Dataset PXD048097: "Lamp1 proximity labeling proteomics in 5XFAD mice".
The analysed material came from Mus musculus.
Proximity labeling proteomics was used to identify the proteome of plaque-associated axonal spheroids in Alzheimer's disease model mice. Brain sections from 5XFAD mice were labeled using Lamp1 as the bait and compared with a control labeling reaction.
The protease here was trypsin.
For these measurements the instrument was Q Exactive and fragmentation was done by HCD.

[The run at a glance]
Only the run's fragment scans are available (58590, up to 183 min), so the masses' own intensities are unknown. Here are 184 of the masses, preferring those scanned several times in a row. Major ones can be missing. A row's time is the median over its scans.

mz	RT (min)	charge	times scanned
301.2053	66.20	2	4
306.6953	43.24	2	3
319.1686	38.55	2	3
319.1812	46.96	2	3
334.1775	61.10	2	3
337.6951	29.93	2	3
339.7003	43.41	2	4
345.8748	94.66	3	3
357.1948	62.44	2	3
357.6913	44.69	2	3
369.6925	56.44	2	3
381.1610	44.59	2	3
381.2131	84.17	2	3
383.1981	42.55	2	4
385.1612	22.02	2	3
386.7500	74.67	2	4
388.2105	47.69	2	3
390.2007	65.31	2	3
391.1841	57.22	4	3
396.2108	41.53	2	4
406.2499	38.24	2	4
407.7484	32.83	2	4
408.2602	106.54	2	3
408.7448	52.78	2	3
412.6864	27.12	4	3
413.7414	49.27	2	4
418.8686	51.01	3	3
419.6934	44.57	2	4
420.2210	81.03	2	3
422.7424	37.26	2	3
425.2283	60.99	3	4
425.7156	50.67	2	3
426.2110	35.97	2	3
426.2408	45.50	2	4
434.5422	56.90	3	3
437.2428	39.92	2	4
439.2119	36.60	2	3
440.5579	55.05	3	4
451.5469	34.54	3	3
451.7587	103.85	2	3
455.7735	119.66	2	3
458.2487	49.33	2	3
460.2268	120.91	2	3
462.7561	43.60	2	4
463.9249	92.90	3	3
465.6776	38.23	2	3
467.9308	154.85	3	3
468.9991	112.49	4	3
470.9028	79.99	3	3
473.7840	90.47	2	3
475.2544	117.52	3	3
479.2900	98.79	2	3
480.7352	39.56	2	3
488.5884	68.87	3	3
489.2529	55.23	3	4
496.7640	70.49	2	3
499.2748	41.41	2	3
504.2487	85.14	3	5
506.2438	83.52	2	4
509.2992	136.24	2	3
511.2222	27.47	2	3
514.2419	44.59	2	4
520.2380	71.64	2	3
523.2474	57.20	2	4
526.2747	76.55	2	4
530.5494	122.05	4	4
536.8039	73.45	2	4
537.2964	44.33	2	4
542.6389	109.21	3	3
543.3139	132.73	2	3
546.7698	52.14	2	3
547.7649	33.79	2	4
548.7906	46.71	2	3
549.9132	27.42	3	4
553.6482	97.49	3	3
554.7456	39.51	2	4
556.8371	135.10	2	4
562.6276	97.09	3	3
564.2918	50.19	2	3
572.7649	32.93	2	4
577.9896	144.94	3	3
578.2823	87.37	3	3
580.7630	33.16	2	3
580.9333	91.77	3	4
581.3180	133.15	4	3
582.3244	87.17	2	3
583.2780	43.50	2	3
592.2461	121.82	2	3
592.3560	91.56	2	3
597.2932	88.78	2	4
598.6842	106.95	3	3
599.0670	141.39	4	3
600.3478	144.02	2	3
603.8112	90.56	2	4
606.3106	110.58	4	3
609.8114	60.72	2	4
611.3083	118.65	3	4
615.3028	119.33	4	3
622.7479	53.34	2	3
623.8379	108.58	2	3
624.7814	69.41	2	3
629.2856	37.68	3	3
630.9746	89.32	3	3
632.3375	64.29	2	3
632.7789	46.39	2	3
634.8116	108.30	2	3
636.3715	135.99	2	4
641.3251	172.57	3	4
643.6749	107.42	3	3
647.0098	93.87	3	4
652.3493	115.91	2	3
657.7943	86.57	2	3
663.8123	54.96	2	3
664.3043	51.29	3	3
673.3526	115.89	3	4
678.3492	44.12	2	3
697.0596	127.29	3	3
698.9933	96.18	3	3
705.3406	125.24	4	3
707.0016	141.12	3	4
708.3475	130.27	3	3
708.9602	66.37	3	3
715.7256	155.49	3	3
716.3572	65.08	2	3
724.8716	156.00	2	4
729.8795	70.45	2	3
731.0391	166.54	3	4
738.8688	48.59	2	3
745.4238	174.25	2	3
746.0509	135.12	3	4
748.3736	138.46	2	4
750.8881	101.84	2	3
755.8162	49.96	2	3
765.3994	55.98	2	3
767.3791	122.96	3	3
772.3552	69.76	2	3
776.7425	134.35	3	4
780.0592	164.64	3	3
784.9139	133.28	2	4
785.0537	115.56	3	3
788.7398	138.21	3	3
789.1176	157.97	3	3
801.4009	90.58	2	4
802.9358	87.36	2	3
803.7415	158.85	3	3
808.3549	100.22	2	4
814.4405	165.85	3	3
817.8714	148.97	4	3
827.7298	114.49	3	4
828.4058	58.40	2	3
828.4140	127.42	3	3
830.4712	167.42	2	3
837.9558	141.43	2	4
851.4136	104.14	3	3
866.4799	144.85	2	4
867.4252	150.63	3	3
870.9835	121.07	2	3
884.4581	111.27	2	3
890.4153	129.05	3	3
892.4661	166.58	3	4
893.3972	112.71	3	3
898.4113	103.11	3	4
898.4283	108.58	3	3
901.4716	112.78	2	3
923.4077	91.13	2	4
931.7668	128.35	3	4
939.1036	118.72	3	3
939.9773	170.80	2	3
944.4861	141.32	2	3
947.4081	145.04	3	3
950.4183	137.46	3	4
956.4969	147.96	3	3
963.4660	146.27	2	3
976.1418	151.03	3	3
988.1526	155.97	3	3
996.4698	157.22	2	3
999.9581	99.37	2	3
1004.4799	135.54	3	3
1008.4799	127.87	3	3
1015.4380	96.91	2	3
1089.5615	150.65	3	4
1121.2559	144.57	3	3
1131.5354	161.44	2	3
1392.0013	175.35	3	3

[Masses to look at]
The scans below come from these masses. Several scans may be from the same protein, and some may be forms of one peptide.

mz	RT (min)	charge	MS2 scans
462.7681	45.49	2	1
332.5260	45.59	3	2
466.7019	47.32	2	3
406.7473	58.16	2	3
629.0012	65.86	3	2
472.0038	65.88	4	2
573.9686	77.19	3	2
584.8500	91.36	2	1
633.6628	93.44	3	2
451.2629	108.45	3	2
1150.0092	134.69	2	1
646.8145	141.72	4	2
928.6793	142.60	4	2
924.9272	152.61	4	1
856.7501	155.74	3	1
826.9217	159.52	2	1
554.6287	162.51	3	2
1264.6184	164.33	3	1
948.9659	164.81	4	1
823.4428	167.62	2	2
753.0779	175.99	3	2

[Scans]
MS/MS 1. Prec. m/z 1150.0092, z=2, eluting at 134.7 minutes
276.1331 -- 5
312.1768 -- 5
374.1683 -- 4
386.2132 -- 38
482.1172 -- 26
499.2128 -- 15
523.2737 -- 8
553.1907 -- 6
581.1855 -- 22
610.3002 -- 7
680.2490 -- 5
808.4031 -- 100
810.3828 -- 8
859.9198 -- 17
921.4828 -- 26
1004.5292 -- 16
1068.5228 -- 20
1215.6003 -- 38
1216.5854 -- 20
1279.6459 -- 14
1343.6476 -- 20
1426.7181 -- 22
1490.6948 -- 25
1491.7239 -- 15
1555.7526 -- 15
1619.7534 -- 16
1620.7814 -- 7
Likeliest peptide: DNTC[Trioxidation]VVEFQFM[Oxidation]LPTSHPNR 0.85; else anything else 0.15
From: Acetyl-CoA carboxylase 1 (Acaca, Q5SWU9)
Peak annotations:
int FQ: 276.1331
y3: 386.2132
b4: 482.1172
y4: 523.2737
a5: 553.1907
b5: 581.1855
y5: 610.3002
b6: 680.2490
y7: 808.4031
y13++: 810.3828
y14++: 859.9198
y8: 921.4828
y9-CH4SO: 1004.5292
y9: 1068.5228
y10: 1215.6003
y11-CH4SO: 1279.6459
y11: 1343.6476
y12-CH4SO: 1426.7181
y12: 1490.6948
y13-CH4SO: 1555.7526
y13: 1619.7534

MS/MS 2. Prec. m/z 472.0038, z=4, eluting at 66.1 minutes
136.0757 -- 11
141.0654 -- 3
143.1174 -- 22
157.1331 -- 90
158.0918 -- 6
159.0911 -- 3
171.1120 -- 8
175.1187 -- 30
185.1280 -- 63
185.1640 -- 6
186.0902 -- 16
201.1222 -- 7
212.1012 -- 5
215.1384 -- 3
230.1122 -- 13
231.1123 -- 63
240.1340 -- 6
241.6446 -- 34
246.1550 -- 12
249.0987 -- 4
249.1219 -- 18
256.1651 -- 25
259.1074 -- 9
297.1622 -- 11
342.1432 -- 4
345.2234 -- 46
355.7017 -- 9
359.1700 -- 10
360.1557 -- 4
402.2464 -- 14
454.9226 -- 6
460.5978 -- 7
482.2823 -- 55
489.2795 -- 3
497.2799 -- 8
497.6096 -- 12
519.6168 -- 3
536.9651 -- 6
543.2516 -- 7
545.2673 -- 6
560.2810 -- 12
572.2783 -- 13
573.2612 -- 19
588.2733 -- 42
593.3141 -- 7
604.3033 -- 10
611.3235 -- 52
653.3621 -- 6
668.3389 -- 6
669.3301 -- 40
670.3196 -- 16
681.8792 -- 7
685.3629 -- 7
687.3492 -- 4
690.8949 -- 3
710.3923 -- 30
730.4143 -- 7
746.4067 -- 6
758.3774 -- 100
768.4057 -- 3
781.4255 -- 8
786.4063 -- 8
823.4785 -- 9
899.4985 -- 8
Likeliest peptide: EFTQQNK[Methyl]ATLVEHGIR 0.80; else anything else 0.20
From: Acetyl-CoA carboxylase 1 (Acaca, Q5SWU9), if the peptide is right
Peak annotations:
y1-NH3: 158.0918
y1: 175.1187
y4++: 241.6446
a2: 249.1219
b2-H2O: 259.1074
y5-H2O++: 297.1622
y3: 345.2234
y6++: 355.7017
b3-H2O: 360.1557
y12+++: 460.5978
y4: 482.2823
y9-H2O++: 489.2795
y14+++: 536.9651
y5-H2O: 593.3141
y5: 611.3235
y12-NH3++: 681.8792
y6: 710.3923
y7: 823.4785

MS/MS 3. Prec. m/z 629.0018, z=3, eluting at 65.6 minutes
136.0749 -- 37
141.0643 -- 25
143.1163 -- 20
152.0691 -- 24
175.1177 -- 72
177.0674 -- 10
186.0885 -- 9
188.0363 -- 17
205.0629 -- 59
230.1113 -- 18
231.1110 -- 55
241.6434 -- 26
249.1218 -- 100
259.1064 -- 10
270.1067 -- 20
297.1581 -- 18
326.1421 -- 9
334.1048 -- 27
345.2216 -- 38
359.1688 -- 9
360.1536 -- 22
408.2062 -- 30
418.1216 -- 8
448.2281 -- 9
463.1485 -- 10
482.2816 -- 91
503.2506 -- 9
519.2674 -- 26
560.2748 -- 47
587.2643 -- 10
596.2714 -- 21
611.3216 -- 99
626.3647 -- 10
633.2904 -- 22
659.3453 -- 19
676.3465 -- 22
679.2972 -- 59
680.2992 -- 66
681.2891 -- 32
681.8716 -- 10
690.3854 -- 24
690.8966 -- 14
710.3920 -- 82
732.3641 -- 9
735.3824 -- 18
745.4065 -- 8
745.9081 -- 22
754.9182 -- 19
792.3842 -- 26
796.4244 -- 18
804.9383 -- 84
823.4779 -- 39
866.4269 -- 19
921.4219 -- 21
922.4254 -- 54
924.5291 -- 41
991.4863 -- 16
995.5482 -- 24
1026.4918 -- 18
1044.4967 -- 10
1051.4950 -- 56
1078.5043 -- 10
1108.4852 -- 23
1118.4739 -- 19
Likeliest peptide: EFTQQNK[Methyl]ATLVEHGIR 0.85; else anything else 0.15
From: Acetyl-CoA carboxylase 1 (Acaca, Q5SWU9)
Peak annotations:
y1: 175.1177
int TQ: 230.1113
y4++: 241.6434
a2: 249.1218
b2-H2O: 259.1064
y5-H2O++: 297.1581
y3: 345.2216
b3-H2O: 360.1536
y4: 482.2816
y5: 611.3216
y11++: 626.3647
y12-NH3++: 681.8716
y12++: 690.3854
y6: 710.3920
y13-H2O++: 745.4065
y13-NH3++: 745.9081
y14-NH3++: 796.4244
y14++: 804.9383
y7: 823.4779
y8: 924.5291
y9: 995.5482
b9-H2O: 1044.4967

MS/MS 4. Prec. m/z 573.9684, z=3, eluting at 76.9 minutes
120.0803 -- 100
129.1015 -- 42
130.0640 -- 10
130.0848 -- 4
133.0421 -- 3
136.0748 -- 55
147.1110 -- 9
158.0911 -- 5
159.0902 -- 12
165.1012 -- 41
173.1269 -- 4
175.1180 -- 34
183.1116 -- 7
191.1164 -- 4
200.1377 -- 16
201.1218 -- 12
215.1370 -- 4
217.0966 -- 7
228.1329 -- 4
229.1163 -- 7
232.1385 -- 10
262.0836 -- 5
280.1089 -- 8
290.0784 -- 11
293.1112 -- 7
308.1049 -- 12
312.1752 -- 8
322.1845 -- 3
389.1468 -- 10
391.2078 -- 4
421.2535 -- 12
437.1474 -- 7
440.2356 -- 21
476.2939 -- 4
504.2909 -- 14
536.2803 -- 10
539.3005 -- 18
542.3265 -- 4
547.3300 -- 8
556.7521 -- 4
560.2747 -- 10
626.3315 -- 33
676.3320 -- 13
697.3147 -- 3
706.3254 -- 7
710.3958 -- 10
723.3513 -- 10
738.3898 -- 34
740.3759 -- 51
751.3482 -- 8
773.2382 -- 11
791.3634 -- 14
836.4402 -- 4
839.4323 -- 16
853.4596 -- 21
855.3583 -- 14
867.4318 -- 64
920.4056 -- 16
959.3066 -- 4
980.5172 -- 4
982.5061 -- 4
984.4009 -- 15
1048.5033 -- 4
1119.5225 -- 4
Likeliest peptide: RAYIAYELNSVQHR 0.99
From: Acetyl-CoA carboxylase 1 (Acaca, Q5SWU9)
Peak annotations:
immonium Y: 136.0748
y1-NH3: 158.0911
y1: 175.1180
int LN-CO: 200.1377
int LN: 228.1329
int YE: 293.1112
y2: 312.1752
b3: 391.2078
y3: 440.2356
a4: 476.2939
b4: 504.2909
y4: 539.3005
y5: 626.3315
a6: 710.3958
y6-NH3: 723.3513
b6: 738.3898
y6: 740.3759
y7-NH3: 836.4402
a7: 839.4323
y7: 853.4596
b7: 867.4318
b8: 980.5172
y8: 982.5061

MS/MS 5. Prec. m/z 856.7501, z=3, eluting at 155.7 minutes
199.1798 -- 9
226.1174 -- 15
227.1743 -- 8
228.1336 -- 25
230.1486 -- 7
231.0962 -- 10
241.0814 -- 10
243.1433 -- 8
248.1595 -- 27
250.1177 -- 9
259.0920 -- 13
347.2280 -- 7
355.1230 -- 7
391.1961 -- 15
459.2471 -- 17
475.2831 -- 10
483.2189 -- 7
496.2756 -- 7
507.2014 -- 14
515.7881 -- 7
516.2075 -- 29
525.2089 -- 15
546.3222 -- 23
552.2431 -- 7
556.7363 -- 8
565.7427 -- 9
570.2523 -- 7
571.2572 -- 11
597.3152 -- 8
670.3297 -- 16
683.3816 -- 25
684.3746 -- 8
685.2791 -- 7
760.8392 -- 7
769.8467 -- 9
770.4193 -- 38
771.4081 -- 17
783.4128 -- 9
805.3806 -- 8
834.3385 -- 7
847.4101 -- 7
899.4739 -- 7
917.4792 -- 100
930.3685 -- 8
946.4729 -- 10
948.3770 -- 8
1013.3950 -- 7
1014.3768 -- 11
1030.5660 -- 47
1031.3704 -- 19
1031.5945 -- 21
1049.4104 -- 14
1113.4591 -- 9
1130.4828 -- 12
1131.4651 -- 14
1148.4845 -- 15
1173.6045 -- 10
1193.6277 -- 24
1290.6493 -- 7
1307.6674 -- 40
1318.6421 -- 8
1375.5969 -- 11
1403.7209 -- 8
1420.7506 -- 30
Likeliest peptide: EENKSDMNTVLNYIFSHAQVTK 0.99
From: Acetyl-CoA carboxylase 1 (Acaca, Q5SWU9)
Peak annotations:
int LN: 228.1336
y2-H2O: 230.1486
a2: 231.0962
b2-H2O: 241.0814
int NK: 243.1433
y2: 248.1595
b2: 259.0920
y3: 347.2280
b3-H2O: 355.1230
int LNY: 391.1961
y8++: 459.2471
y4: 475.2831
b4-H2O: 483.2189
y9++: 515.7881
b9-H2O++: 516.2075
b9++: 525.2089
y5: 546.3222
b10-H2O++: 565.7427
b5-H2O: 570.2523
y10++: 597.3152
y6: 683.3816
b6-H2O: 685.2791
b13-H2O++: 760.8392
b13++: 769.8467
y7: 770.4193
b7: 834.3385
y8-H2O: 899.4739
y8: 917.4792
b8-H2O: 930.3685
b8: 948.3770
y9: 1030.5660
b9: 1049.4104
b10-H2O: 1130.4828
b10-NH3: 1131.4651
b10: 1148.4845
y10: 1193.6277
y11-NH3: 1290.6493
y11: 1307.6674
b12: 1375.5969
y12-NH3: 1403.7209
y12: 1420.7506

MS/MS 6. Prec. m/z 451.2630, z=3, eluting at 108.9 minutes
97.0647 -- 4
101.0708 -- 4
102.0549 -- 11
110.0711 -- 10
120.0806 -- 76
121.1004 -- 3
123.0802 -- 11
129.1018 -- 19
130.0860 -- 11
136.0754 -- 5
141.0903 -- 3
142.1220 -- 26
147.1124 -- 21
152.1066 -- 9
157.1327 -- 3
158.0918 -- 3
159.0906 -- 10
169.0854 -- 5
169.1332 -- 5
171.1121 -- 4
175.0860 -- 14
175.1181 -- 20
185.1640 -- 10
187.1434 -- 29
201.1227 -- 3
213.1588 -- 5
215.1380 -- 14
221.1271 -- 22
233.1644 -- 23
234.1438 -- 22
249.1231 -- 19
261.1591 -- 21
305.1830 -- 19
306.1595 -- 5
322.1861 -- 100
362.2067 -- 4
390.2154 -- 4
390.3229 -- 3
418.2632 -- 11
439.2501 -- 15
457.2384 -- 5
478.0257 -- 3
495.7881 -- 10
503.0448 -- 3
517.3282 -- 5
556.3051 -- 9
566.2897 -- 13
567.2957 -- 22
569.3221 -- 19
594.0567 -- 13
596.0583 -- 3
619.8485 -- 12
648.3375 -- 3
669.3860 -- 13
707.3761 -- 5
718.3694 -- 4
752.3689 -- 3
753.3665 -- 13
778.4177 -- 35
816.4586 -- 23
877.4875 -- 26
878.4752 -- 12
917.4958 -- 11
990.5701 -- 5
Likeliest peptide: LTFLVAQK[Methyl]DFR 0.70; else LTFLVAQKD[Methyl]FR 0.15
From: Acetyl-CoA carboxylase 1 (Acaca, Q5SWU9)
Peak annotations, taking the likeliest candidate:
immonium Q: 101.0708
immonium F: 120.0806
y1-NH3: 158.0918
int VA: 171.1121
y1: 175.1181
int LV-CO: 185.1640
a2: 187.1434
int LV: 213.1588
b2: 215.1380
int TF-CO: 221.1271
int FL-CO: 233.1644
int TF: 249.1231
int FL: 261.1591
y2: 322.1861
b3: 362.2067
y7++: 439.2501
int AQK[Methyl]D: 457.2384
y8++: 495.7881
y9++: 569.3221
y10++: 619.8485
y5: 707.3761
y6: 778.4177
y7: 877.4875
y8: 990.5701

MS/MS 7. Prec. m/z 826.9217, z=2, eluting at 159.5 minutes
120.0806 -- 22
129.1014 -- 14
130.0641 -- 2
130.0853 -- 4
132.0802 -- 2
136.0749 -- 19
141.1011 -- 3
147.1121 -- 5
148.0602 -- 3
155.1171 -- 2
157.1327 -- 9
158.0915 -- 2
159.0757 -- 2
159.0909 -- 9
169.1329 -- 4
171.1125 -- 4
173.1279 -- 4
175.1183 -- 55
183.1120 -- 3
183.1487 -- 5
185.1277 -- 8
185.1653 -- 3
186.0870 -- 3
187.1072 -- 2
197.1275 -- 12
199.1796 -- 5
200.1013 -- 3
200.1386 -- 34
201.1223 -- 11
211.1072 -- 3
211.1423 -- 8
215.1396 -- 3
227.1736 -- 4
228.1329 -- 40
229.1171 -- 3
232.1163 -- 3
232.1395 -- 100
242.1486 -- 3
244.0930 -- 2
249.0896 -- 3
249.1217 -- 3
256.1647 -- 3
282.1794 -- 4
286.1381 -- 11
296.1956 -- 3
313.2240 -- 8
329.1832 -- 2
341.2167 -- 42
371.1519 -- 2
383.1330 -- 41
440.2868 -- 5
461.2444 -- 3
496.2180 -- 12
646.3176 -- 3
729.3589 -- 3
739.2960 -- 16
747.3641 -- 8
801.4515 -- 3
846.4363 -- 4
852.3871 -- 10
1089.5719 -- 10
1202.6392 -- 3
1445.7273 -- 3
Likeliest peptide: NLLVTM[Oxidation]LIDQLC[Trioxidation]GR 0.90
From: Acetyl-CoA carboxylase 1 (Acaca, Q5SWU9)
Peak annotations:
y1-NH3: 158.0915
int VT-CO: 173.1279
y1: 175.1183
int VT-H2O: 183.1120
int LL-CO: 199.1796
a2: 200.1386
int VT: 201.1223
b2-NH3: 211.1072
int LL: 227.1736
b2: 228.1329
int ID: 229.1171
y2: 232.1395
int QL: 242.1486
int DQ: 244.0930
int TM[Oxidation]: 249.0896
a3: 313.2240
b3: 341.2167
y3: 383.1330
b4: 440.2868
int LVTM[Oxidation]: 461.2444
y4: 496.2180
y6: 739.2960
b7: 801.4515
y7: 852.3871

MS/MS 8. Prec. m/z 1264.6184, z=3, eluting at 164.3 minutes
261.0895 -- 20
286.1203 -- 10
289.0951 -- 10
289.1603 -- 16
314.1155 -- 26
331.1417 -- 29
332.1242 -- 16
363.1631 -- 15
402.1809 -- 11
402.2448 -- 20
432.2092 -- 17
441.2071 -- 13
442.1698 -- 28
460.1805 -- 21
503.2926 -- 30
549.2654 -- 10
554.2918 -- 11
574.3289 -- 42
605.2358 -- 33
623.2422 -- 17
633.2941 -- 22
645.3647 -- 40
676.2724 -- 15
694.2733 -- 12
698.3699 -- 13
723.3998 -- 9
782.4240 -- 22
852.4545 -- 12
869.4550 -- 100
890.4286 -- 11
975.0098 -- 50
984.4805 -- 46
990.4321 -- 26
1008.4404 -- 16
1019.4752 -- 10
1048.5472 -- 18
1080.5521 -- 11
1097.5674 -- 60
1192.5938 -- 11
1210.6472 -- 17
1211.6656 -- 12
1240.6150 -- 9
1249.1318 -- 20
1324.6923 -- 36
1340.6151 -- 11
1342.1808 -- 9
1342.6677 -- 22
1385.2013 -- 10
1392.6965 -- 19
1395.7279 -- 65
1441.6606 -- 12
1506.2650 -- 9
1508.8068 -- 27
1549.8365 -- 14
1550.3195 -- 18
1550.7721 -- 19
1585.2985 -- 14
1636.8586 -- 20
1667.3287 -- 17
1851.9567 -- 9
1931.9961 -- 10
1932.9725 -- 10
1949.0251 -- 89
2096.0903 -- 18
Likeliest peptide: EMAQYASNITSVLC[Carbamidomethyl]QFPSQQIANILDSHAATLNR 0.99
From: Acetyl-CoA carboxylase 1 (Acaca, Q5SWU9)
Peak annotations:
b2: 261.0895
int C[Carbamidomethyl]Q: 289.0951
y2: 289.1603
b3-H2O: 314.1155
int MAQ: 331.1417
b3: 332.1242
int AQY: 363.1631
int LC[Carbamidomethyl]Q: 402.1809
y3: 402.2448
int PSQQ: 441.2071
b4-H2O: 442.1698
b4: 460.1805
y4: 503.2926
int PSQQI: 554.2918
y5: 574.3289
b5-H2O: 605.2358
b5: 623.2422
y6: 645.3647
b6-H2O: 676.2724
y13++: 698.3699
y7: 782.4240
y8: 869.4550
y18++: 975.0098
y9: 984.4805
b9-H2O: 990.4321
b9: 1008.4404
y19++: 1048.5472
y10: 1097.5674
y21++: 1192.5938
y11: 1210.6472
y22-NH3++: 1240.6150
y22++: 1249.1318
y12: 1324.6923
y24++: 1342.1808
y25++: 1392.6965
y13: 1395.7279
y27++: 1506.2650
y14: 1508.8068
y29++: 1585.2985
y15: 1636.8586
y17: 1851.9567
y18-NH3: 1931.9961
y18: 1949.0251
y19: 2096.0903

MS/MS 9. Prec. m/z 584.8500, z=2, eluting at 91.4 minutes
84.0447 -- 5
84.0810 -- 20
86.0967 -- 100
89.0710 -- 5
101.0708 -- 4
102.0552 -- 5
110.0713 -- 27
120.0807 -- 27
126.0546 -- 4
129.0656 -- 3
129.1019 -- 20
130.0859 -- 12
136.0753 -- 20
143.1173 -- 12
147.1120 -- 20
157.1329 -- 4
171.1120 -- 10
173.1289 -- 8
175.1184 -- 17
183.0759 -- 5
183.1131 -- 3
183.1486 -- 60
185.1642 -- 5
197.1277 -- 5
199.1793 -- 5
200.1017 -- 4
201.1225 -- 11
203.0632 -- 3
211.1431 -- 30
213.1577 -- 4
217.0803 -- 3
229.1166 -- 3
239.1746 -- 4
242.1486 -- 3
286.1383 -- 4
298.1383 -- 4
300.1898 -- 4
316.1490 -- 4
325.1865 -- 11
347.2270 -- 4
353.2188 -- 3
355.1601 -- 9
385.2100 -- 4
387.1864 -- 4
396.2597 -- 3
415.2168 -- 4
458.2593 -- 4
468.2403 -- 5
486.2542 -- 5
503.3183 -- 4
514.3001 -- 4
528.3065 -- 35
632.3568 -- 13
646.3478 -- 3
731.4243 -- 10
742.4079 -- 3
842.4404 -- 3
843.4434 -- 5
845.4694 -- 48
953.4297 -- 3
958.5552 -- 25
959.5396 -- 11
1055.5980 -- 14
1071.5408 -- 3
Likeliest peptide: IPLNVEK[Formyl]SIK 0.90
From: Acetyl-CoA carboxylase 1 (Acaca, Q5SWU9)
Peak annotations:
immonium E-H2O: 84.0447
immonium K-NH3: 84.0810
immonium L/I: 86.0967
immonium E: 102.0552
y1-H2O: 129.1019
y1-NH3: 130.0859
y1: 147.1120
int SI-CO: 173.1289
int SI-H2O: 183.1131
a2: 183.1486
int SI: 201.1225
b2: 211.1431
int VE: 229.1166
int EK[Formyl]: 286.1383
int PLN: 325.1865
y3: 347.2270
int EK[Formyl]SI: 486.2542
y4: 503.3183
y9++: 528.3065
y5: 632.3568
y6: 731.4243
y7: 845.4694
y8: 958.5552
y9: 1055.5980

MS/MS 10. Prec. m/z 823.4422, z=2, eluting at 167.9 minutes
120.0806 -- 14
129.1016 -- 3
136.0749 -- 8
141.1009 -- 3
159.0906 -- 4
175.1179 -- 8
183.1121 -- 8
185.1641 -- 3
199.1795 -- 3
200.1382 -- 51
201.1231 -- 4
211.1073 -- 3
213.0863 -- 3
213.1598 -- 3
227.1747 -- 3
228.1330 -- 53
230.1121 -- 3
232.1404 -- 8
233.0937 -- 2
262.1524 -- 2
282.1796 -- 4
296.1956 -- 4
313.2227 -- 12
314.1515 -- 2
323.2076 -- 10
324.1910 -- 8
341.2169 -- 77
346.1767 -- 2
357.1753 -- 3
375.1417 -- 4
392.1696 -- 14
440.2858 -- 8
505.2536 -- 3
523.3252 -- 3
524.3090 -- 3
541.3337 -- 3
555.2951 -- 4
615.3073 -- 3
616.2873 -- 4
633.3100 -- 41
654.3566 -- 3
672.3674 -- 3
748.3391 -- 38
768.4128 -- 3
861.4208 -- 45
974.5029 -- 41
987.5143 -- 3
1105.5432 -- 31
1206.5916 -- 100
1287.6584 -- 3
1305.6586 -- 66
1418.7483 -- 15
Against scan 7, the neutral mass is about 6.96 Da lighter. Shared peaks include scan 7's b2, b3, b4, y1 and y2.
Likeliest peptide: NLLVTMLIDQLC[Carbamidomethyl]GR 0.99
From: Acetyl-CoA carboxylase 1 (Acaca, Q5SWU9)
Peak annotations:
y1: 175.1179
int VT-H2O: 183.1121
int LV-CO: 185.1641
int LL-CO: 199.1795
a2: 200.1382
int VT: 201.1231
b2-NH3: 211.1073
int LV: 213.1598
int LL: 227.1747
b2: 228.1330
y2: 232.1404
int TM: 233.0937
a3: 313.2227
b3-H2O: 323.2076
b3-NH3: 324.1910
b3: 341.2169
int TML: 346.1767
int IDQ: 357.1753
y3-NH3: 375.1417
y3: 392.1696
b4: 440.2858
y4: 505.2536
b5-H2O: 523.3252
b5-NH3: 524.3090
b5: 541.3337
y5-NH3: 616.2873
y5: 633.3100
b6-H2O: 654.3566
b6: 672.3674
y6: 748.3391
y7: 861.4208
y8: 974.5029
y9: 1105.5432
y10: 1206.5916
y11-H2O: 1287.6584
y11: 1305.6586
y12: 1418.7483

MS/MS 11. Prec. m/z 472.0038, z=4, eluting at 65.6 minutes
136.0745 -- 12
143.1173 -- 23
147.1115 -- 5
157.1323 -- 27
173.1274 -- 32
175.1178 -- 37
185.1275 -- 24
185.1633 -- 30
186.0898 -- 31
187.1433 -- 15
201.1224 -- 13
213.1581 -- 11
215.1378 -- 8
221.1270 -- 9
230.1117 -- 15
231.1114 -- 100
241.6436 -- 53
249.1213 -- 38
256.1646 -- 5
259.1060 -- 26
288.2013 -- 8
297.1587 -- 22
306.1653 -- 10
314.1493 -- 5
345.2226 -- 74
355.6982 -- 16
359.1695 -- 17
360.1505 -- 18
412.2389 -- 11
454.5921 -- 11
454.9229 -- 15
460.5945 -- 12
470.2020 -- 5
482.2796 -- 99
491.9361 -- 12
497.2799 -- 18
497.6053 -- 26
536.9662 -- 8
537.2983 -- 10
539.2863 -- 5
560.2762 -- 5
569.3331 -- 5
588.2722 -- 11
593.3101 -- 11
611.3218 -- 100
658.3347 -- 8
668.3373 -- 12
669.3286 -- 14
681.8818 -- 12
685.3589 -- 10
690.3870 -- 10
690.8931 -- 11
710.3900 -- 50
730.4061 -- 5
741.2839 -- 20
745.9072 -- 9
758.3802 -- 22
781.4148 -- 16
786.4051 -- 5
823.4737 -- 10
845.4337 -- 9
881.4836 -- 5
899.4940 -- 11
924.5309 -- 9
The same neutral mass as scan 3, at another charge and at about the same time. The peaks in common include scan 3's y1, y3, y4, y4++, y5, y6, y7 and y12++.
Likeliest peptide: EFTQQNK[Methyl]ATLVEHGIR 0.85; else anything else 0.15
From: Acetyl-CoA carboxylase 1 (Acaca, Q5SWU9)
Peak annotations:
y1: 175.1178
int LV-CO: 185.1633
int TL-CO: 187.1433
int LV: 213.1581
int TL: 215.1378
int TQ: 230.1117
y4++: 241.6436
a2: 249.1213
b2-H2O: 259.1060
y2: 288.2013
y5-H2O++: 297.1587
y5++: 306.1653
y3: 345.2226
y6++: 355.6982
b3-H2O: 360.1505
y7++: 412.2389
y12+++: 460.5945
y4: 482.2796
y14+++: 536.9662
y14+++ isotope: 537.2983
y10++: 569.3331
y5-H2O: 593.3101
y5: 611.3218
y12++: 690.3870
y12++ isotope: 690.8931
y6: 710.3900
y13-NH3++: 745.9072
y7: 823.4737

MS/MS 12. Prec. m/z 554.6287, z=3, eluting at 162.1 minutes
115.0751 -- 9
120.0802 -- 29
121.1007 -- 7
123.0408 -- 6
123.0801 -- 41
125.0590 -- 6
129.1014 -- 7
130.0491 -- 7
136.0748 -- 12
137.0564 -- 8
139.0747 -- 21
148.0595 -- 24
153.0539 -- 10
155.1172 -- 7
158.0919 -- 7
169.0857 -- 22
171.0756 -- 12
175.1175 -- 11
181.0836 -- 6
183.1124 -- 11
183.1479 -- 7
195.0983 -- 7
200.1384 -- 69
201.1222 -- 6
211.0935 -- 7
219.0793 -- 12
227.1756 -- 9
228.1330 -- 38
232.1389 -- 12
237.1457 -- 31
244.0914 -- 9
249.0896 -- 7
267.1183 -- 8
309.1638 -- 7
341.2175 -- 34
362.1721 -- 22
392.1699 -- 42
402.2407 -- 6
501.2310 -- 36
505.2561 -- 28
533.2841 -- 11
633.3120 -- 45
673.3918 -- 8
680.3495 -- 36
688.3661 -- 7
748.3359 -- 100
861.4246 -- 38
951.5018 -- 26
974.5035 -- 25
Compared with scan 7, the neutral mass is about 9.04 Da heavier. The peaks in common include that scan's b2, b3, y1 and y2. Shifted by that mass: scan 7's y3 to 392.1699, y4 to 505.2561, y6 to 748.3359, y7 to 861.4246.
Likeliest peptide: NLLVTM[Oxidation]LIDQLC[Carbamidomethyl]GR 0.99
From: Acetyl-CoA carboxylase 1 (Acaca, Q5SWU9)
Peak annotations:
y1-NH3: 158.0919
y1: 175.1175
int VT-H2O: 183.1124
a2: 200.1384
int VT: 201.1222
int LL: 227.1756
b2: 228.1330
y2: 232.1389
int DQ: 244.0914
int TM[Oxidation]: 249.0896
b3: 341.2175
int TM[Oxidation]L: 362.1721
y3: 392.1699
y4: 505.2561
y5: 633.3120
b6: 688.3661
y6: 748.3359
y7: 861.4246
y8: 974.5035

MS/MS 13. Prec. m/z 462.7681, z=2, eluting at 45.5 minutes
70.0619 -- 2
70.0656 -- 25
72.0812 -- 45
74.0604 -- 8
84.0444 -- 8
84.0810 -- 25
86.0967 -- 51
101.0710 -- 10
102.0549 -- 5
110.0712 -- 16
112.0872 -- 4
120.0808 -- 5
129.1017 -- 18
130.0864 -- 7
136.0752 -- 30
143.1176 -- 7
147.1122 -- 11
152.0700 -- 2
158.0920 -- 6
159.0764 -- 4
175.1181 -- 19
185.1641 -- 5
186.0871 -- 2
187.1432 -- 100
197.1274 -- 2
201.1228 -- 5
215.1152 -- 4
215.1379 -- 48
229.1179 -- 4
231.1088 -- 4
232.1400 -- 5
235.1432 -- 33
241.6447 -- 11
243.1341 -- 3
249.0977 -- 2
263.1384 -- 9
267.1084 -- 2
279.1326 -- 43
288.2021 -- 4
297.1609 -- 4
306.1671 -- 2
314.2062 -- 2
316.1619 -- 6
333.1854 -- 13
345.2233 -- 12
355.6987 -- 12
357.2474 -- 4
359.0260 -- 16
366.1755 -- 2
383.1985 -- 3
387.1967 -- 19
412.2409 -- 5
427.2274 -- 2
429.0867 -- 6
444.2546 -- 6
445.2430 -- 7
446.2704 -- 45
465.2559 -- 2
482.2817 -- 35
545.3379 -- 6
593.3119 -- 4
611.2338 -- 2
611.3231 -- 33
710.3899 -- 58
Against scan 3, this peptide measures about 960.46 Da lighter. The peaks in common include that scan's y1, y3, y4, y4++, y5 and y6.
Likeliest peptide: TLVEHGIR 0.99
From: Acetyl-CoA carboxylase 1 (Acaca, Q5SWU9)
Peak annotations:
immonium V: 72.0812
a1: 74.0604
immonium E-H2O: 84.0444
immonium L/I: 86.0967
immonium E: 102.0549
immonium H: 110.0712
immonium R-NH3: 112.0872
y1-NH3: 158.0920
y1: 175.1181
a2: 187.1432
b2-H2O: 197.1274
int VE-CO: 201.1228
b2: 215.1379
int VE: 229.1179
y4++: 241.6447
int EH-H2O: 249.0977
int EH: 267.1084
y2: 288.2021
y5-H2O++: 297.1609
y5++: 306.1671
b3: 314.2062
y3: 345.2233
y6++: 355.6987
int VEH: 366.1755
y7++: 412.2409
y4-NH3: 465.2559
y4: 482.2817
y5-H2O: 593.3119
y5: 611.3231
y6: 710.3899

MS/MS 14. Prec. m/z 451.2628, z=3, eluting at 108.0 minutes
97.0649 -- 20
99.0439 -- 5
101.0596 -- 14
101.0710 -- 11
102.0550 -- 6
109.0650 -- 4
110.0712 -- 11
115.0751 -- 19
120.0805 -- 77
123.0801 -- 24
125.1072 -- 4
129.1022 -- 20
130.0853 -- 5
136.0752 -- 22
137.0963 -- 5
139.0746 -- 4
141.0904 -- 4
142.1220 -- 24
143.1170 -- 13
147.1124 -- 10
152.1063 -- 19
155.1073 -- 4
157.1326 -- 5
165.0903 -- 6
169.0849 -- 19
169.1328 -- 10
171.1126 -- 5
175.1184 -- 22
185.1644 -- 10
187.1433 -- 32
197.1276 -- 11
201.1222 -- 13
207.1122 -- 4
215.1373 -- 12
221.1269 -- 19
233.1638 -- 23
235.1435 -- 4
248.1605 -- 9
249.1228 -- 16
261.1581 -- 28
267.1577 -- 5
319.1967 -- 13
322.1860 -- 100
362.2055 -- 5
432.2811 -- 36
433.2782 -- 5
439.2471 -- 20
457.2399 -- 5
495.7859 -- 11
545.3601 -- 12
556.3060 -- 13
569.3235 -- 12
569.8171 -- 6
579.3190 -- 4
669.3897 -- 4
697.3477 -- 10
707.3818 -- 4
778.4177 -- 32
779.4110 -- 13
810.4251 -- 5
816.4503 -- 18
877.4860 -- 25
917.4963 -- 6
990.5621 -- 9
Likeliest peptide: LTFLVAQK[Methyl]DFR 0.75; else LTFLVAQKD[Methyl]FR 0.15
From: Acetyl-CoA carboxylase 1 (Acaca, Q5SWU9)
Peak annotations, taking the likeliest candidate:
immonium Q: 101.0710
immonium F: 120.0805
y1: 175.1184
a2: 187.1433
b2-H2O: 197.1276
b2: 215.1373
y2: 322.1860
b3: 362.2055
y7++: 439.2471
int AQK[Methyl]D: 457.2399
y8++: 495.7859
y9++: 569.3235
y4: 579.3190
y5: 707.3818
y6: 778.4177
y7: 877.4860
y8: 990.5621

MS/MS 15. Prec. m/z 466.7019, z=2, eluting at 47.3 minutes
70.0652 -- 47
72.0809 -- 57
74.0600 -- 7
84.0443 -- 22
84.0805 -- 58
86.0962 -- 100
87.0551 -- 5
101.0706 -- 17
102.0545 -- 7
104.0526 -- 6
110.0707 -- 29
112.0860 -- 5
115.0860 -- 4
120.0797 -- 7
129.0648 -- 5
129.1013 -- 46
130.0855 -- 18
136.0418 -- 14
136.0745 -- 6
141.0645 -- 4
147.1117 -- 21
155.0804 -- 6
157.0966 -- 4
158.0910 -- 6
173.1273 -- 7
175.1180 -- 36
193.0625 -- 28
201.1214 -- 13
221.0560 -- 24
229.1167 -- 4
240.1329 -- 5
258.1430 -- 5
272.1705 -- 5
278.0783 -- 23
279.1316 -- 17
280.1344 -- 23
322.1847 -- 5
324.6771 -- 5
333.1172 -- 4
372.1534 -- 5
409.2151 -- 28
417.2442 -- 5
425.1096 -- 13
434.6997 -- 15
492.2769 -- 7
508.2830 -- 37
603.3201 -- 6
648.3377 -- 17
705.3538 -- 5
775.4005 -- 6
Likeliest peptide: M[Dioxidation]GGM[Oxidation]VSFR 0.90
From: Acetyl-CoA carboxylase 1 (Acaca, Q5SWU9)
Peak annotations:
immonium V: 72.0809
immonium M: 104.0526
immonium R-NH3: 112.0860
immonium F: 120.0797
a1: 136.0418
y1-NH3: 158.0910
y1: 175.1180
a2: 193.0625
b2: 221.0560
b3: 278.0783
y2: 322.1847
y3: 409.2151
b4: 425.1096
prec-CH4SO++: 434.6997
y4: 508.2830
y6-CH4SO: 648.3377

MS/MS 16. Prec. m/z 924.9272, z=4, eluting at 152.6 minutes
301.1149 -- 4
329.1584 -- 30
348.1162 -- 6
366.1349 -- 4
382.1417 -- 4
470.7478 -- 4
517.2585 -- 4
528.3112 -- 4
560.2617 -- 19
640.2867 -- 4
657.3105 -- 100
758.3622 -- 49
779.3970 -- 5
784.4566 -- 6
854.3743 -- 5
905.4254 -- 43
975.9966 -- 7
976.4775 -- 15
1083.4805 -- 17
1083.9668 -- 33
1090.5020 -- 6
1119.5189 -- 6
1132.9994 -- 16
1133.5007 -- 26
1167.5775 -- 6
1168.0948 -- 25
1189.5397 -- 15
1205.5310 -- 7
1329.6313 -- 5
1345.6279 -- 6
Likeliest peptide: M[Oxidation]SFASNLN[Deamidated]HYGMTHVASVSDVLLDNAFTPPC[Carbamidomethyl]QR 0.30; else M[Oxidation]SFASN[Deamidated]LNHYGMTHVASVSDVLLDNAFTPPC[Carbamidomethyl]QR 0.30; else MSFASN[Deamidated]LNHYGM[Oxidation]THVASVSDVLLDNAFTPPC[Carbamidomethyl]QR 0.10; else M[Oxidation]SFASNLNHYGMTHVASVSDVLLDNAFTPPC[Carbamidomethyl]QR at M+1 0.05; else anything else 0.25
From: Acetyl-CoA carboxylase 1 (Acaca, Q5SWU9), if the peptide is right
Peak annotations, taking the likeliest candidate:
int DNA: 301.1149
y5++: 329.1584
b3: 382.1417
y4: 560.2617
y5-NH3: 640.2867
y5: 657.3105
y6: 758.3622
b15++: 854.3743
y7: 905.4254
y8: 976.4775
b20++: 1083.9668
y9: 1090.5020
b21++: 1133.5007
y10: 1205.5310

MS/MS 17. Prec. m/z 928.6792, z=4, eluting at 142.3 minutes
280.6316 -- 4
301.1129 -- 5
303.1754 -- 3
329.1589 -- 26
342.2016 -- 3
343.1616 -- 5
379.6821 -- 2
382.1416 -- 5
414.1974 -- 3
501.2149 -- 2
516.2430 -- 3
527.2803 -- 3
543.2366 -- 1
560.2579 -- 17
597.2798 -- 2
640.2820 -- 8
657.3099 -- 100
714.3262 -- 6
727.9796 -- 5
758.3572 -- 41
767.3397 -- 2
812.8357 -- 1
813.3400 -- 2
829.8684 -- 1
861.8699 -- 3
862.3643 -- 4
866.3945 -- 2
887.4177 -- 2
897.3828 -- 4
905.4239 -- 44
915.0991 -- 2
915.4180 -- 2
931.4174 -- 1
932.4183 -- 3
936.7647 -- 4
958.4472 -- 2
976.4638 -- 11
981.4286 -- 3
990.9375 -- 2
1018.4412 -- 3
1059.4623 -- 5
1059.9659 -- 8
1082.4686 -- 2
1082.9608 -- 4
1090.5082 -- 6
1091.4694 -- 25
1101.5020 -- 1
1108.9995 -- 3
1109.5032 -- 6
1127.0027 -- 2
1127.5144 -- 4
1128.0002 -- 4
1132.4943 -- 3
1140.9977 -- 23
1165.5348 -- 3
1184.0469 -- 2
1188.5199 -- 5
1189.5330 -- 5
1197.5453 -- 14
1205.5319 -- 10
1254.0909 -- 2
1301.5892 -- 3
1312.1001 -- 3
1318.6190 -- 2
Likeliest peptide: M[Oxidation]SFASNLNHYGM[Oxidation]THVASVSDVLLDNAFTPPC[Carbamidomethyl]QR 0.99
From: Acetyl-CoA carboxylase 1 (Acaca, Q5SWU9)
Peak annotations:
y4++: 280.6316
int DNA: 301.1129
y2: 303.1754
y5++: 329.1589
int LLD: 342.2016
int LDN: 343.1616
y6++: 379.6821
b3: 382.1416
int LDNA: 414.1974
b9-NH3++: 501.2149
y4-NH3: 543.2366
y4: 560.2579
y5-NH3: 640.2820
y5: 657.3099
b20+++: 727.9796
y6: 758.3572
b7: 767.3397
b15++: 861.8699
b15++ isotope: 862.3643
y7-H2O: 887.4177
b16++: 897.3828
y7: 905.4239
y8-H2O: 958.4472
y8: 976.4638
b18-H2O++: 981.4286
b9: 1018.4412
b20-H2O++: 1082.4686
b20-NH3++: 1082.9608
y9: 1090.5082
b20++: 1091.4694
b21-NH3++: 1132.4943
b21++: 1140.9977
y10-NH3: 1188.5199
y10-NH3 isotope: 1189.5330
b22++: 1197.5453
y10: 1205.5319
b23++: 1254.0909
y11-NH3: 1301.5892
y11: 1318.6190

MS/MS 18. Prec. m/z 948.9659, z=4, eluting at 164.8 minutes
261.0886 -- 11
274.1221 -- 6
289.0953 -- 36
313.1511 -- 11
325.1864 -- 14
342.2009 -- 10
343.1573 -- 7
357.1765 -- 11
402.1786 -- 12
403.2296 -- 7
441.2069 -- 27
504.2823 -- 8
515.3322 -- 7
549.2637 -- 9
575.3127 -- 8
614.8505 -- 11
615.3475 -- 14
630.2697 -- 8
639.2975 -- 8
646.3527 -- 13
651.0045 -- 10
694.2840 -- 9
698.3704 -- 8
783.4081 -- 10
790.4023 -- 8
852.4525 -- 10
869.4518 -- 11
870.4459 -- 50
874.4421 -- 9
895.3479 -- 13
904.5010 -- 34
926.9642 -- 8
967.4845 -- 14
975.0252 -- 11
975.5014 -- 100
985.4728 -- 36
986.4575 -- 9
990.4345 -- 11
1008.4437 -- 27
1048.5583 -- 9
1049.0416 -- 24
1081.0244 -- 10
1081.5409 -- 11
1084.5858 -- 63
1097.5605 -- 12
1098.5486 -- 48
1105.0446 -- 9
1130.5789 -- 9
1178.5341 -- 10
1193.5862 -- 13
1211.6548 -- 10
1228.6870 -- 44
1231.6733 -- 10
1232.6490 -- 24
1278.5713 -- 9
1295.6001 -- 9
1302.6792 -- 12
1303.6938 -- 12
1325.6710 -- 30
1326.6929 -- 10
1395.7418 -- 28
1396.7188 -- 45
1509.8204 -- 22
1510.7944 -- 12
Compared with scan 8, the neutral mass is about 1.00 Da heavier. Shared peaks include scan 8's b2 and b9. Shifted by that mass: that scan's y4 to 504.2823, y6 to 646.3527, y7 to 783.4081, y8 to 870.4459, y9 to 985.4728.
Likeliest peptide: EMAQYASNITSVLC[Carbamidomethyl]QFPSQQIANILDSHAATLN[Deamidated]R 0.95
From: Acetyl-CoA carboxylase 1 (Acaca, Q5SWU9)
Peak annotations:
b2: 261.0886
int LC[Carbamidomethyl]: 274.1221
int C[Carbamidomethyl]Q: 289.0953
int PSQ: 313.1511
int ILD: 342.2009
int LC[Carbamidomethyl]Q: 402.1786
y3: 403.2296
int PSQQ: 441.2069
y4: 504.2823
y5: 575.3127
y6: 646.3527
b6: 694.2840
y7: 783.4081
y8: 870.4459
y16-H2O++: 874.4421
b8: 895.3479
y17++: 926.9642
y18++: 975.5014
y9: 985.4728
b9-H2O: 990.4345
b9: 1008.4437
y19++: 1049.0416
y10-NH3: 1081.5409
y10: 1098.5486
b11-H2O: 1178.5341
y11: 1211.6548
b12-NH3: 1278.5713
b12: 1295.6001
y12: 1325.6710
y13: 1396.7188
y14: 1509.8204

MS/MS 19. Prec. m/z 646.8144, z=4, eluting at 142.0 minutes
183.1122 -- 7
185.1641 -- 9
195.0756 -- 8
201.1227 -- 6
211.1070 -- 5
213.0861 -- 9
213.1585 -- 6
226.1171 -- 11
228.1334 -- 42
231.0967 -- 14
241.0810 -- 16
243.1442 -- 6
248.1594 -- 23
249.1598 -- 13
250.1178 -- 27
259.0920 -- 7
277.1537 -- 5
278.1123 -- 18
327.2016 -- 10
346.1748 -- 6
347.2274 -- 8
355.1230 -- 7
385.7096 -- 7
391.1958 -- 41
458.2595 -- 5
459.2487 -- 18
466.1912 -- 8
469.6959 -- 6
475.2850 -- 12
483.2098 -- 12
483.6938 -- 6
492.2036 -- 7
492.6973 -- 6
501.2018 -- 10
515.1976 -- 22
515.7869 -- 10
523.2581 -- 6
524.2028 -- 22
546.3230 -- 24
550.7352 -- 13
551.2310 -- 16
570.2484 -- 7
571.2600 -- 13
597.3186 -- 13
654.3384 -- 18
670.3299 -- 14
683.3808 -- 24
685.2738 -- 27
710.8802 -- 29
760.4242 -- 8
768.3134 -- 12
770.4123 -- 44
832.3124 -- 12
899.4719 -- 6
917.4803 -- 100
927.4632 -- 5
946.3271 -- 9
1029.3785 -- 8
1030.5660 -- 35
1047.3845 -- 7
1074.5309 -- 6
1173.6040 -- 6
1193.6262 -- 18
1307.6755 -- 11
Against scan 5, this peptide measures about 16.00 Da heavier. Recurring here: that scan's y7, y8, y8++, y9, y9++, y10, y10++ and y11.
Likeliest peptide: EENKSDM[Oxidation]NTVLNYIFSHAQVTK 0.99
From: Acetyl-CoA carboxylase 1 (Acaca, Q5SWU9)
Peak annotations:
int TV-H2O: 183.1122
int VL-CO: 185.1641
int TV: 201.1227
int VL: 213.1585
int LN: 228.1334
a2: 231.0967
b2-H2O: 241.0810
int NK: 243.1442
y2: 248.1594
int YI-CO: 249.1598
int NY-CO: 250.1178
b2: 259.0920
int YI: 277.1537
int NY: 278.1123
int VLN: 327.2016
y3: 347.2274
b3-H2O: 355.1230
y7++: 385.7096
int LNY: 391.1958
y4-NH3: 458.2595
y8++: 459.2487
y4: 475.2850
y9++: 515.7869
b9-H2O++: 524.2028
y5: 546.3230
b5-H2O: 570.2484
y10++: 597.3186
y11++: 654.3384
y6: 683.3808
b6-H2O: 685.2738
y12++: 710.8802
y7: 770.4123
b7-H2O: 832.3124
y8-H2O: 899.4719
y8: 917.4803
y9: 1030.5660
y10: 1193.6262
y11: 1307.6755

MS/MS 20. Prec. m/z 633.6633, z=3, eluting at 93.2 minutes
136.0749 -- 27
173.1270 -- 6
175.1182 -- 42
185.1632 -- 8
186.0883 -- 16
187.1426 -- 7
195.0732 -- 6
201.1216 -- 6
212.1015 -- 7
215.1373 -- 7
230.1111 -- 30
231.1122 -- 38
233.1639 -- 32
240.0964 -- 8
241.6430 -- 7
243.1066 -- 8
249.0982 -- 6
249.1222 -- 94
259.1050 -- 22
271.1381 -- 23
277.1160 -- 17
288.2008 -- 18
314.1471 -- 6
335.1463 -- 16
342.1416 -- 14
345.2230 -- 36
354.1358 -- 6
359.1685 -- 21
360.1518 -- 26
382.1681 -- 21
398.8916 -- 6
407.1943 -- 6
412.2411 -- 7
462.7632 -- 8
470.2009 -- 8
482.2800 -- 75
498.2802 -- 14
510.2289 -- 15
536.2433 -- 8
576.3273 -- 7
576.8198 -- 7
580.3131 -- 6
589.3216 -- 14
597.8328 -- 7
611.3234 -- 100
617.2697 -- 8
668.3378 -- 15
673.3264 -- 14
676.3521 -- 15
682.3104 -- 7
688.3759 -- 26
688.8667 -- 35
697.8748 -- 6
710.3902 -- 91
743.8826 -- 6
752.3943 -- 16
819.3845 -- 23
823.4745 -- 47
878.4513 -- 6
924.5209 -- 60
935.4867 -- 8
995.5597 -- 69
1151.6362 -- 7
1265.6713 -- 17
Relative to scan 11, the neutral mass is about 13.98 Da heavier. Shared peaks include that scan's y2, y3, y4, y4++, y5, y6, y7 and y7++. Moved by the same mass, divided by the ion's charge: that scan's y10++ to 576.3273.
Likeliest peptide: EFTQQNK[Formyl]ATLVEHGIR 0.90
From: Acetyl-CoA carboxylase 1 (Acaca, Q5SWU9)
Peak annotations:
y1: 175.1182
int TL-CO: 187.1426
int TQ-H2O: 212.1015
int TL: 215.1373
int TQ: 230.1111
y4++: 241.6430
int QN: 243.1066
a2: 249.1222
b2-H2O: 259.1050
int NK[Formyl]: 271.1381
b2: 277.1160
y2: 288.2008
y3: 345.2230
b3-H2O: 360.1518
y7++: 412.2411
y8++: 462.7632
y4: 482.2800
y9++: 498.2802
y10++: 576.3273
y5: 611.3234
y12-H2O++: 688.3759
y12-NH3++: 688.8667
y6: 710.3902
y13-H2O++: 752.3943
y7: 823.4745
y8: 924.5209
y9: 995.5597
y10: 1151.6362

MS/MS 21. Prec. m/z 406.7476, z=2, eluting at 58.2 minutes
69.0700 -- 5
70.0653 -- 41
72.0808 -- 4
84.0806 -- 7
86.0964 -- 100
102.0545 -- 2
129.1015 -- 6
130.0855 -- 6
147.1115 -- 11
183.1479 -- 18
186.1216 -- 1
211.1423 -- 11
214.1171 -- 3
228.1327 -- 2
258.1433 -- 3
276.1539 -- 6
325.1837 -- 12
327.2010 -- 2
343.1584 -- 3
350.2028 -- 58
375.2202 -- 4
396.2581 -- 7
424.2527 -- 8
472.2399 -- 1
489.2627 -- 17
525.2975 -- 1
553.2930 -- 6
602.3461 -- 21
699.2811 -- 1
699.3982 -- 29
Against scan 9, the neutral mass is about 356.20 Da lighter. Recurring here: that scan's b2 and y1. Moved by the same mass: that scan's y5 to 276.1539 (y2 here), y6 to 375.2202 (y3 here), y7 to 489.2627 (y4 here), y8 to 602.3461 (y5 here), y9 to 699.3982 (y6 here).
Likeliest peptide: IPLNVEK 0.99
From: Acetyl-CoA carboxylase 1 (Acaca, Q5SWU9)
Peak annotations:
immonium P: 70.0653
immonium V: 72.0808
immonium K-NH3: 84.0806
immonium L/I: 86.0964
immonium E: 102.0545
y1-H2O: 129.1015
y1-NH3: 130.0855
y1: 147.1115
a2: 183.1479
int NV-CO: 186.1216
b2: 211.1423
int NV: 214.1171
int LN: 228.1327
y2-H2O: 258.1433
y2: 276.1539
int PLN: 325.1837
int LNV: 327.2010
int NVE: 343.1584
y6++: 350.2028
y3: 375.2202
int PLNV: 424.2527
y4-NH3: 472.2399
y4: 489.2627
int PLNVE: 553.2930
y5: 602.3461
y6: 699.3982

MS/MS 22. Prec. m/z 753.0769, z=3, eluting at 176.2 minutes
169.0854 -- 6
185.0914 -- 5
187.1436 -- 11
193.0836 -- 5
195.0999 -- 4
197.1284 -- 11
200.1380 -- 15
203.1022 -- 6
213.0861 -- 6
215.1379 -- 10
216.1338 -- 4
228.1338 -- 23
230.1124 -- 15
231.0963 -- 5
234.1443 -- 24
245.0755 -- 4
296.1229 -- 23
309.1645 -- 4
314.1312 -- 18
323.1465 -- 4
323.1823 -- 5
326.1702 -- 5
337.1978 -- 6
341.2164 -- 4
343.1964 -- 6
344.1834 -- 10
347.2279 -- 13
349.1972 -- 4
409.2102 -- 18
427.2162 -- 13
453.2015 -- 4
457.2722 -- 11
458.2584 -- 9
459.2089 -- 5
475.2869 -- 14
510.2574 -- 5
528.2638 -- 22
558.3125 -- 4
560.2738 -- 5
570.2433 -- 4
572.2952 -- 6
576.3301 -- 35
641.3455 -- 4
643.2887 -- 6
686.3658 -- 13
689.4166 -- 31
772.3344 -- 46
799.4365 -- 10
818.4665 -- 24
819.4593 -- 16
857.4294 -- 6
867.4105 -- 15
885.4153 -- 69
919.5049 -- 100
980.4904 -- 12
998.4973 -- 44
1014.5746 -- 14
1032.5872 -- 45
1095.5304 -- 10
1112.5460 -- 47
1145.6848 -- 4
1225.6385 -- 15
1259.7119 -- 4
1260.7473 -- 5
Likeliest peptide: DPTLTDELLNILTELTQLSK 0.99
From: Acetyl-CoA carboxylase 1 (Acaca, Q5SWU9)
Peak annotations:
a2: 185.0914
int TL-CO: 187.1436
int TL-H2O: 197.1284
int LN-CO: 200.1380
int TE-CO: 203.1022
b2: 213.0861
int TL: 215.1379
y2-H2O: 216.1338
int LN: 228.1338
int TQ: 230.1124
int TE: 231.0963
y2: 234.1443
int DE: 245.0755
b3-H2O: 296.1229
b3: 314.1312
int LLN: 341.2164
int LTQ: 343.1964
y3: 347.2279
b4-H2O: 409.2102
b4: 427.2162
y4-H2O: 457.2722
y4-NH3: 458.2584
int LTDE: 459.2089
y4: 475.2869
b5-H2O: 510.2574
b5: 528.2638
y5: 576.3301
b6: 643.2887
y6: 689.4166
b7: 772.3344
y7: 818.4665
b8-H2O: 867.4105
b8: 885.4153
y8: 919.5049
b9-H2O: 980.4904
b9: 998.4973
y9-H2O: 1014.5746
y9: 1032.5872
b10-NH3: 1095.5304
b10: 1112.5460
y10: 1145.6848
b11: 1225.6385
y11: 1259.7119

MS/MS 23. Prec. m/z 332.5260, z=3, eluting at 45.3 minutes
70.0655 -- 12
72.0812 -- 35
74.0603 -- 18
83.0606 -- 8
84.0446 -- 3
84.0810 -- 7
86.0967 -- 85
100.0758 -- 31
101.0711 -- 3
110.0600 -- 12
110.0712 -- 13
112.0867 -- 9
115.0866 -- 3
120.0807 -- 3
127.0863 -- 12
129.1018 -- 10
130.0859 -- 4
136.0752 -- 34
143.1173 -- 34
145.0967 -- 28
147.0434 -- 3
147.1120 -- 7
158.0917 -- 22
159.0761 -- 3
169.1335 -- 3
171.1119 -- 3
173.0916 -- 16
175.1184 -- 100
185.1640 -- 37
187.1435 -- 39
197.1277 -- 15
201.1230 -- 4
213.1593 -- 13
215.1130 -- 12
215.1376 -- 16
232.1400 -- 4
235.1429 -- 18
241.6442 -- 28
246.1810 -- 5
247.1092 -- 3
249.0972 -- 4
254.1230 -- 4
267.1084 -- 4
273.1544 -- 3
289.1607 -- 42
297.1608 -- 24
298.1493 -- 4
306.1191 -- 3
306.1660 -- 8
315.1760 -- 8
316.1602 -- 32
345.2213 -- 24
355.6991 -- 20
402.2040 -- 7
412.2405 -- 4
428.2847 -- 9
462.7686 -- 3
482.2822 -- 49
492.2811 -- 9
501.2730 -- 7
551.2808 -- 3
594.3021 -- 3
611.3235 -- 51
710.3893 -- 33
Relative to scan 13, this peptide measures about 71.03 Da heavier. The peaks in common include that scan's y3, y4, y4++, y5, y5++, y6, y6++ and y7++.
Likeliest peptide: ATLVEHGIR 0.99
From: Acetyl-CoA carboxylase 1 (Acaca, Q5SWU9)
Peak annotations:
immonium V: 72.0812
immonium T: 74.0603
immonium E-H2O: 84.0446
immonium L/I: 86.0967
immonium H: 110.0712
immonium R-NH3: 112.0867
int GI-CO: 143.1173
a2: 145.0967
y1-NH3: 158.0917
int GI: 171.1119
b2: 173.0916
y1: 175.1184
int LV-CO: 185.1640
int TL-CO: 187.1435
int TL-H2O: 197.1277
int LV: 213.1593
int TL: 215.1376
y4++: 241.6442
int EH-H2O: 249.0972
int EH: 267.1084
y5-H2O++: 297.1608
y5++: 306.1660
y3: 345.2213
y6++: 355.6991
y7++: 412.2405
y8++: 462.7686
y4: 482.2822
y5-NH3: 594.3021
y5: 611.3235
y6: 710.3893

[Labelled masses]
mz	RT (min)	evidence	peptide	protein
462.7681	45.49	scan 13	TLVEHGIR	Acaca
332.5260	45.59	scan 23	ATLVEHGIR	Acaca
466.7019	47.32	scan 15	M[Dioxidation]GGM[Oxidation]VSFR	Acaca
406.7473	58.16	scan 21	IPLNVEK	Acaca
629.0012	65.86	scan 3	EFTQQNK[Methyl]ATLVEHGIR	Acaca
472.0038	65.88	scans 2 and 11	EFTQQNK[Methyl]ATLVEHGIR	Acaca
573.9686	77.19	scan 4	RAYIAYELNSVQHR	Acaca
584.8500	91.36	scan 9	IPLNVEK[Formyl]SIK	Acaca
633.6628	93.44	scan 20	EFTQQNK[Formyl]ATLVEHGIR	Acaca
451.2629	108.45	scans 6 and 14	LTFLVAQK[Methyl]DFR (site uncertain)	Acaca
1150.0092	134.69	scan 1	DNTC[Trioxidation]VVEFQFM[Oxidation]LPTSHPNR	Acaca
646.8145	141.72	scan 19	EENKSDM[Oxidation]NTVLNYIFSHAQVTK	Acaca
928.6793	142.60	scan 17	M[Oxidation]SFASNLNHYGM[Oxidation]THVASVSDVLLDNAFTPPC[Carbamidomethyl]QR	Acaca
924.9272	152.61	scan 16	M[Oxidation]SFASNLN[Deamidated]HYGMTHVASVSDVLLDNAFTPPC[Carbamidomethyl]QR (only a guess)	Acaca, if the peptide is right
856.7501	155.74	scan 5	EENKSDMNTVLNYIFSHAQVTK	Acaca
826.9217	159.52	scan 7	NLLVTM[Oxidation]LIDQLC[Trioxidation]GR	Acaca
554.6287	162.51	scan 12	NLLVTM[Oxidation]LIDQLC[Carbamidomethyl]GR	Acaca
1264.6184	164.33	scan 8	EMAQYASNITSVLC[Carbamidomethyl]QFPSQQIANILDSHAATLNR	Acaca
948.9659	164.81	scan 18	EMAQYASNITSVLC[Carbamidomethyl]QFPSQQIANILDSHAATLN[Deamidated]R	Acaca
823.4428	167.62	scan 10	NLLVTMLIDQLC[Carbamidomethyl]GR	Acaca
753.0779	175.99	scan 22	DPTLTDELLNILTELTQLSK	Acaca

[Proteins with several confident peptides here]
- Scans 1, 3, 4, 5, 6, 7, 8, 9, 10, 11, 12, 13, 14, 15, 17, 18, 19, 20, 21, 22 and 23: 14 peptides of Acetyl-CoA carboxylase 1 (Acaca, Q5SWU9). These scans cover residues 909-918, 920-953, 1014-1035, 1037-1070, 1155-1168, 1172-1190, 1199-1239, 1309-1324 and 1326-1336 of its 2345 residues. Scans 2 and 16 may belong here too.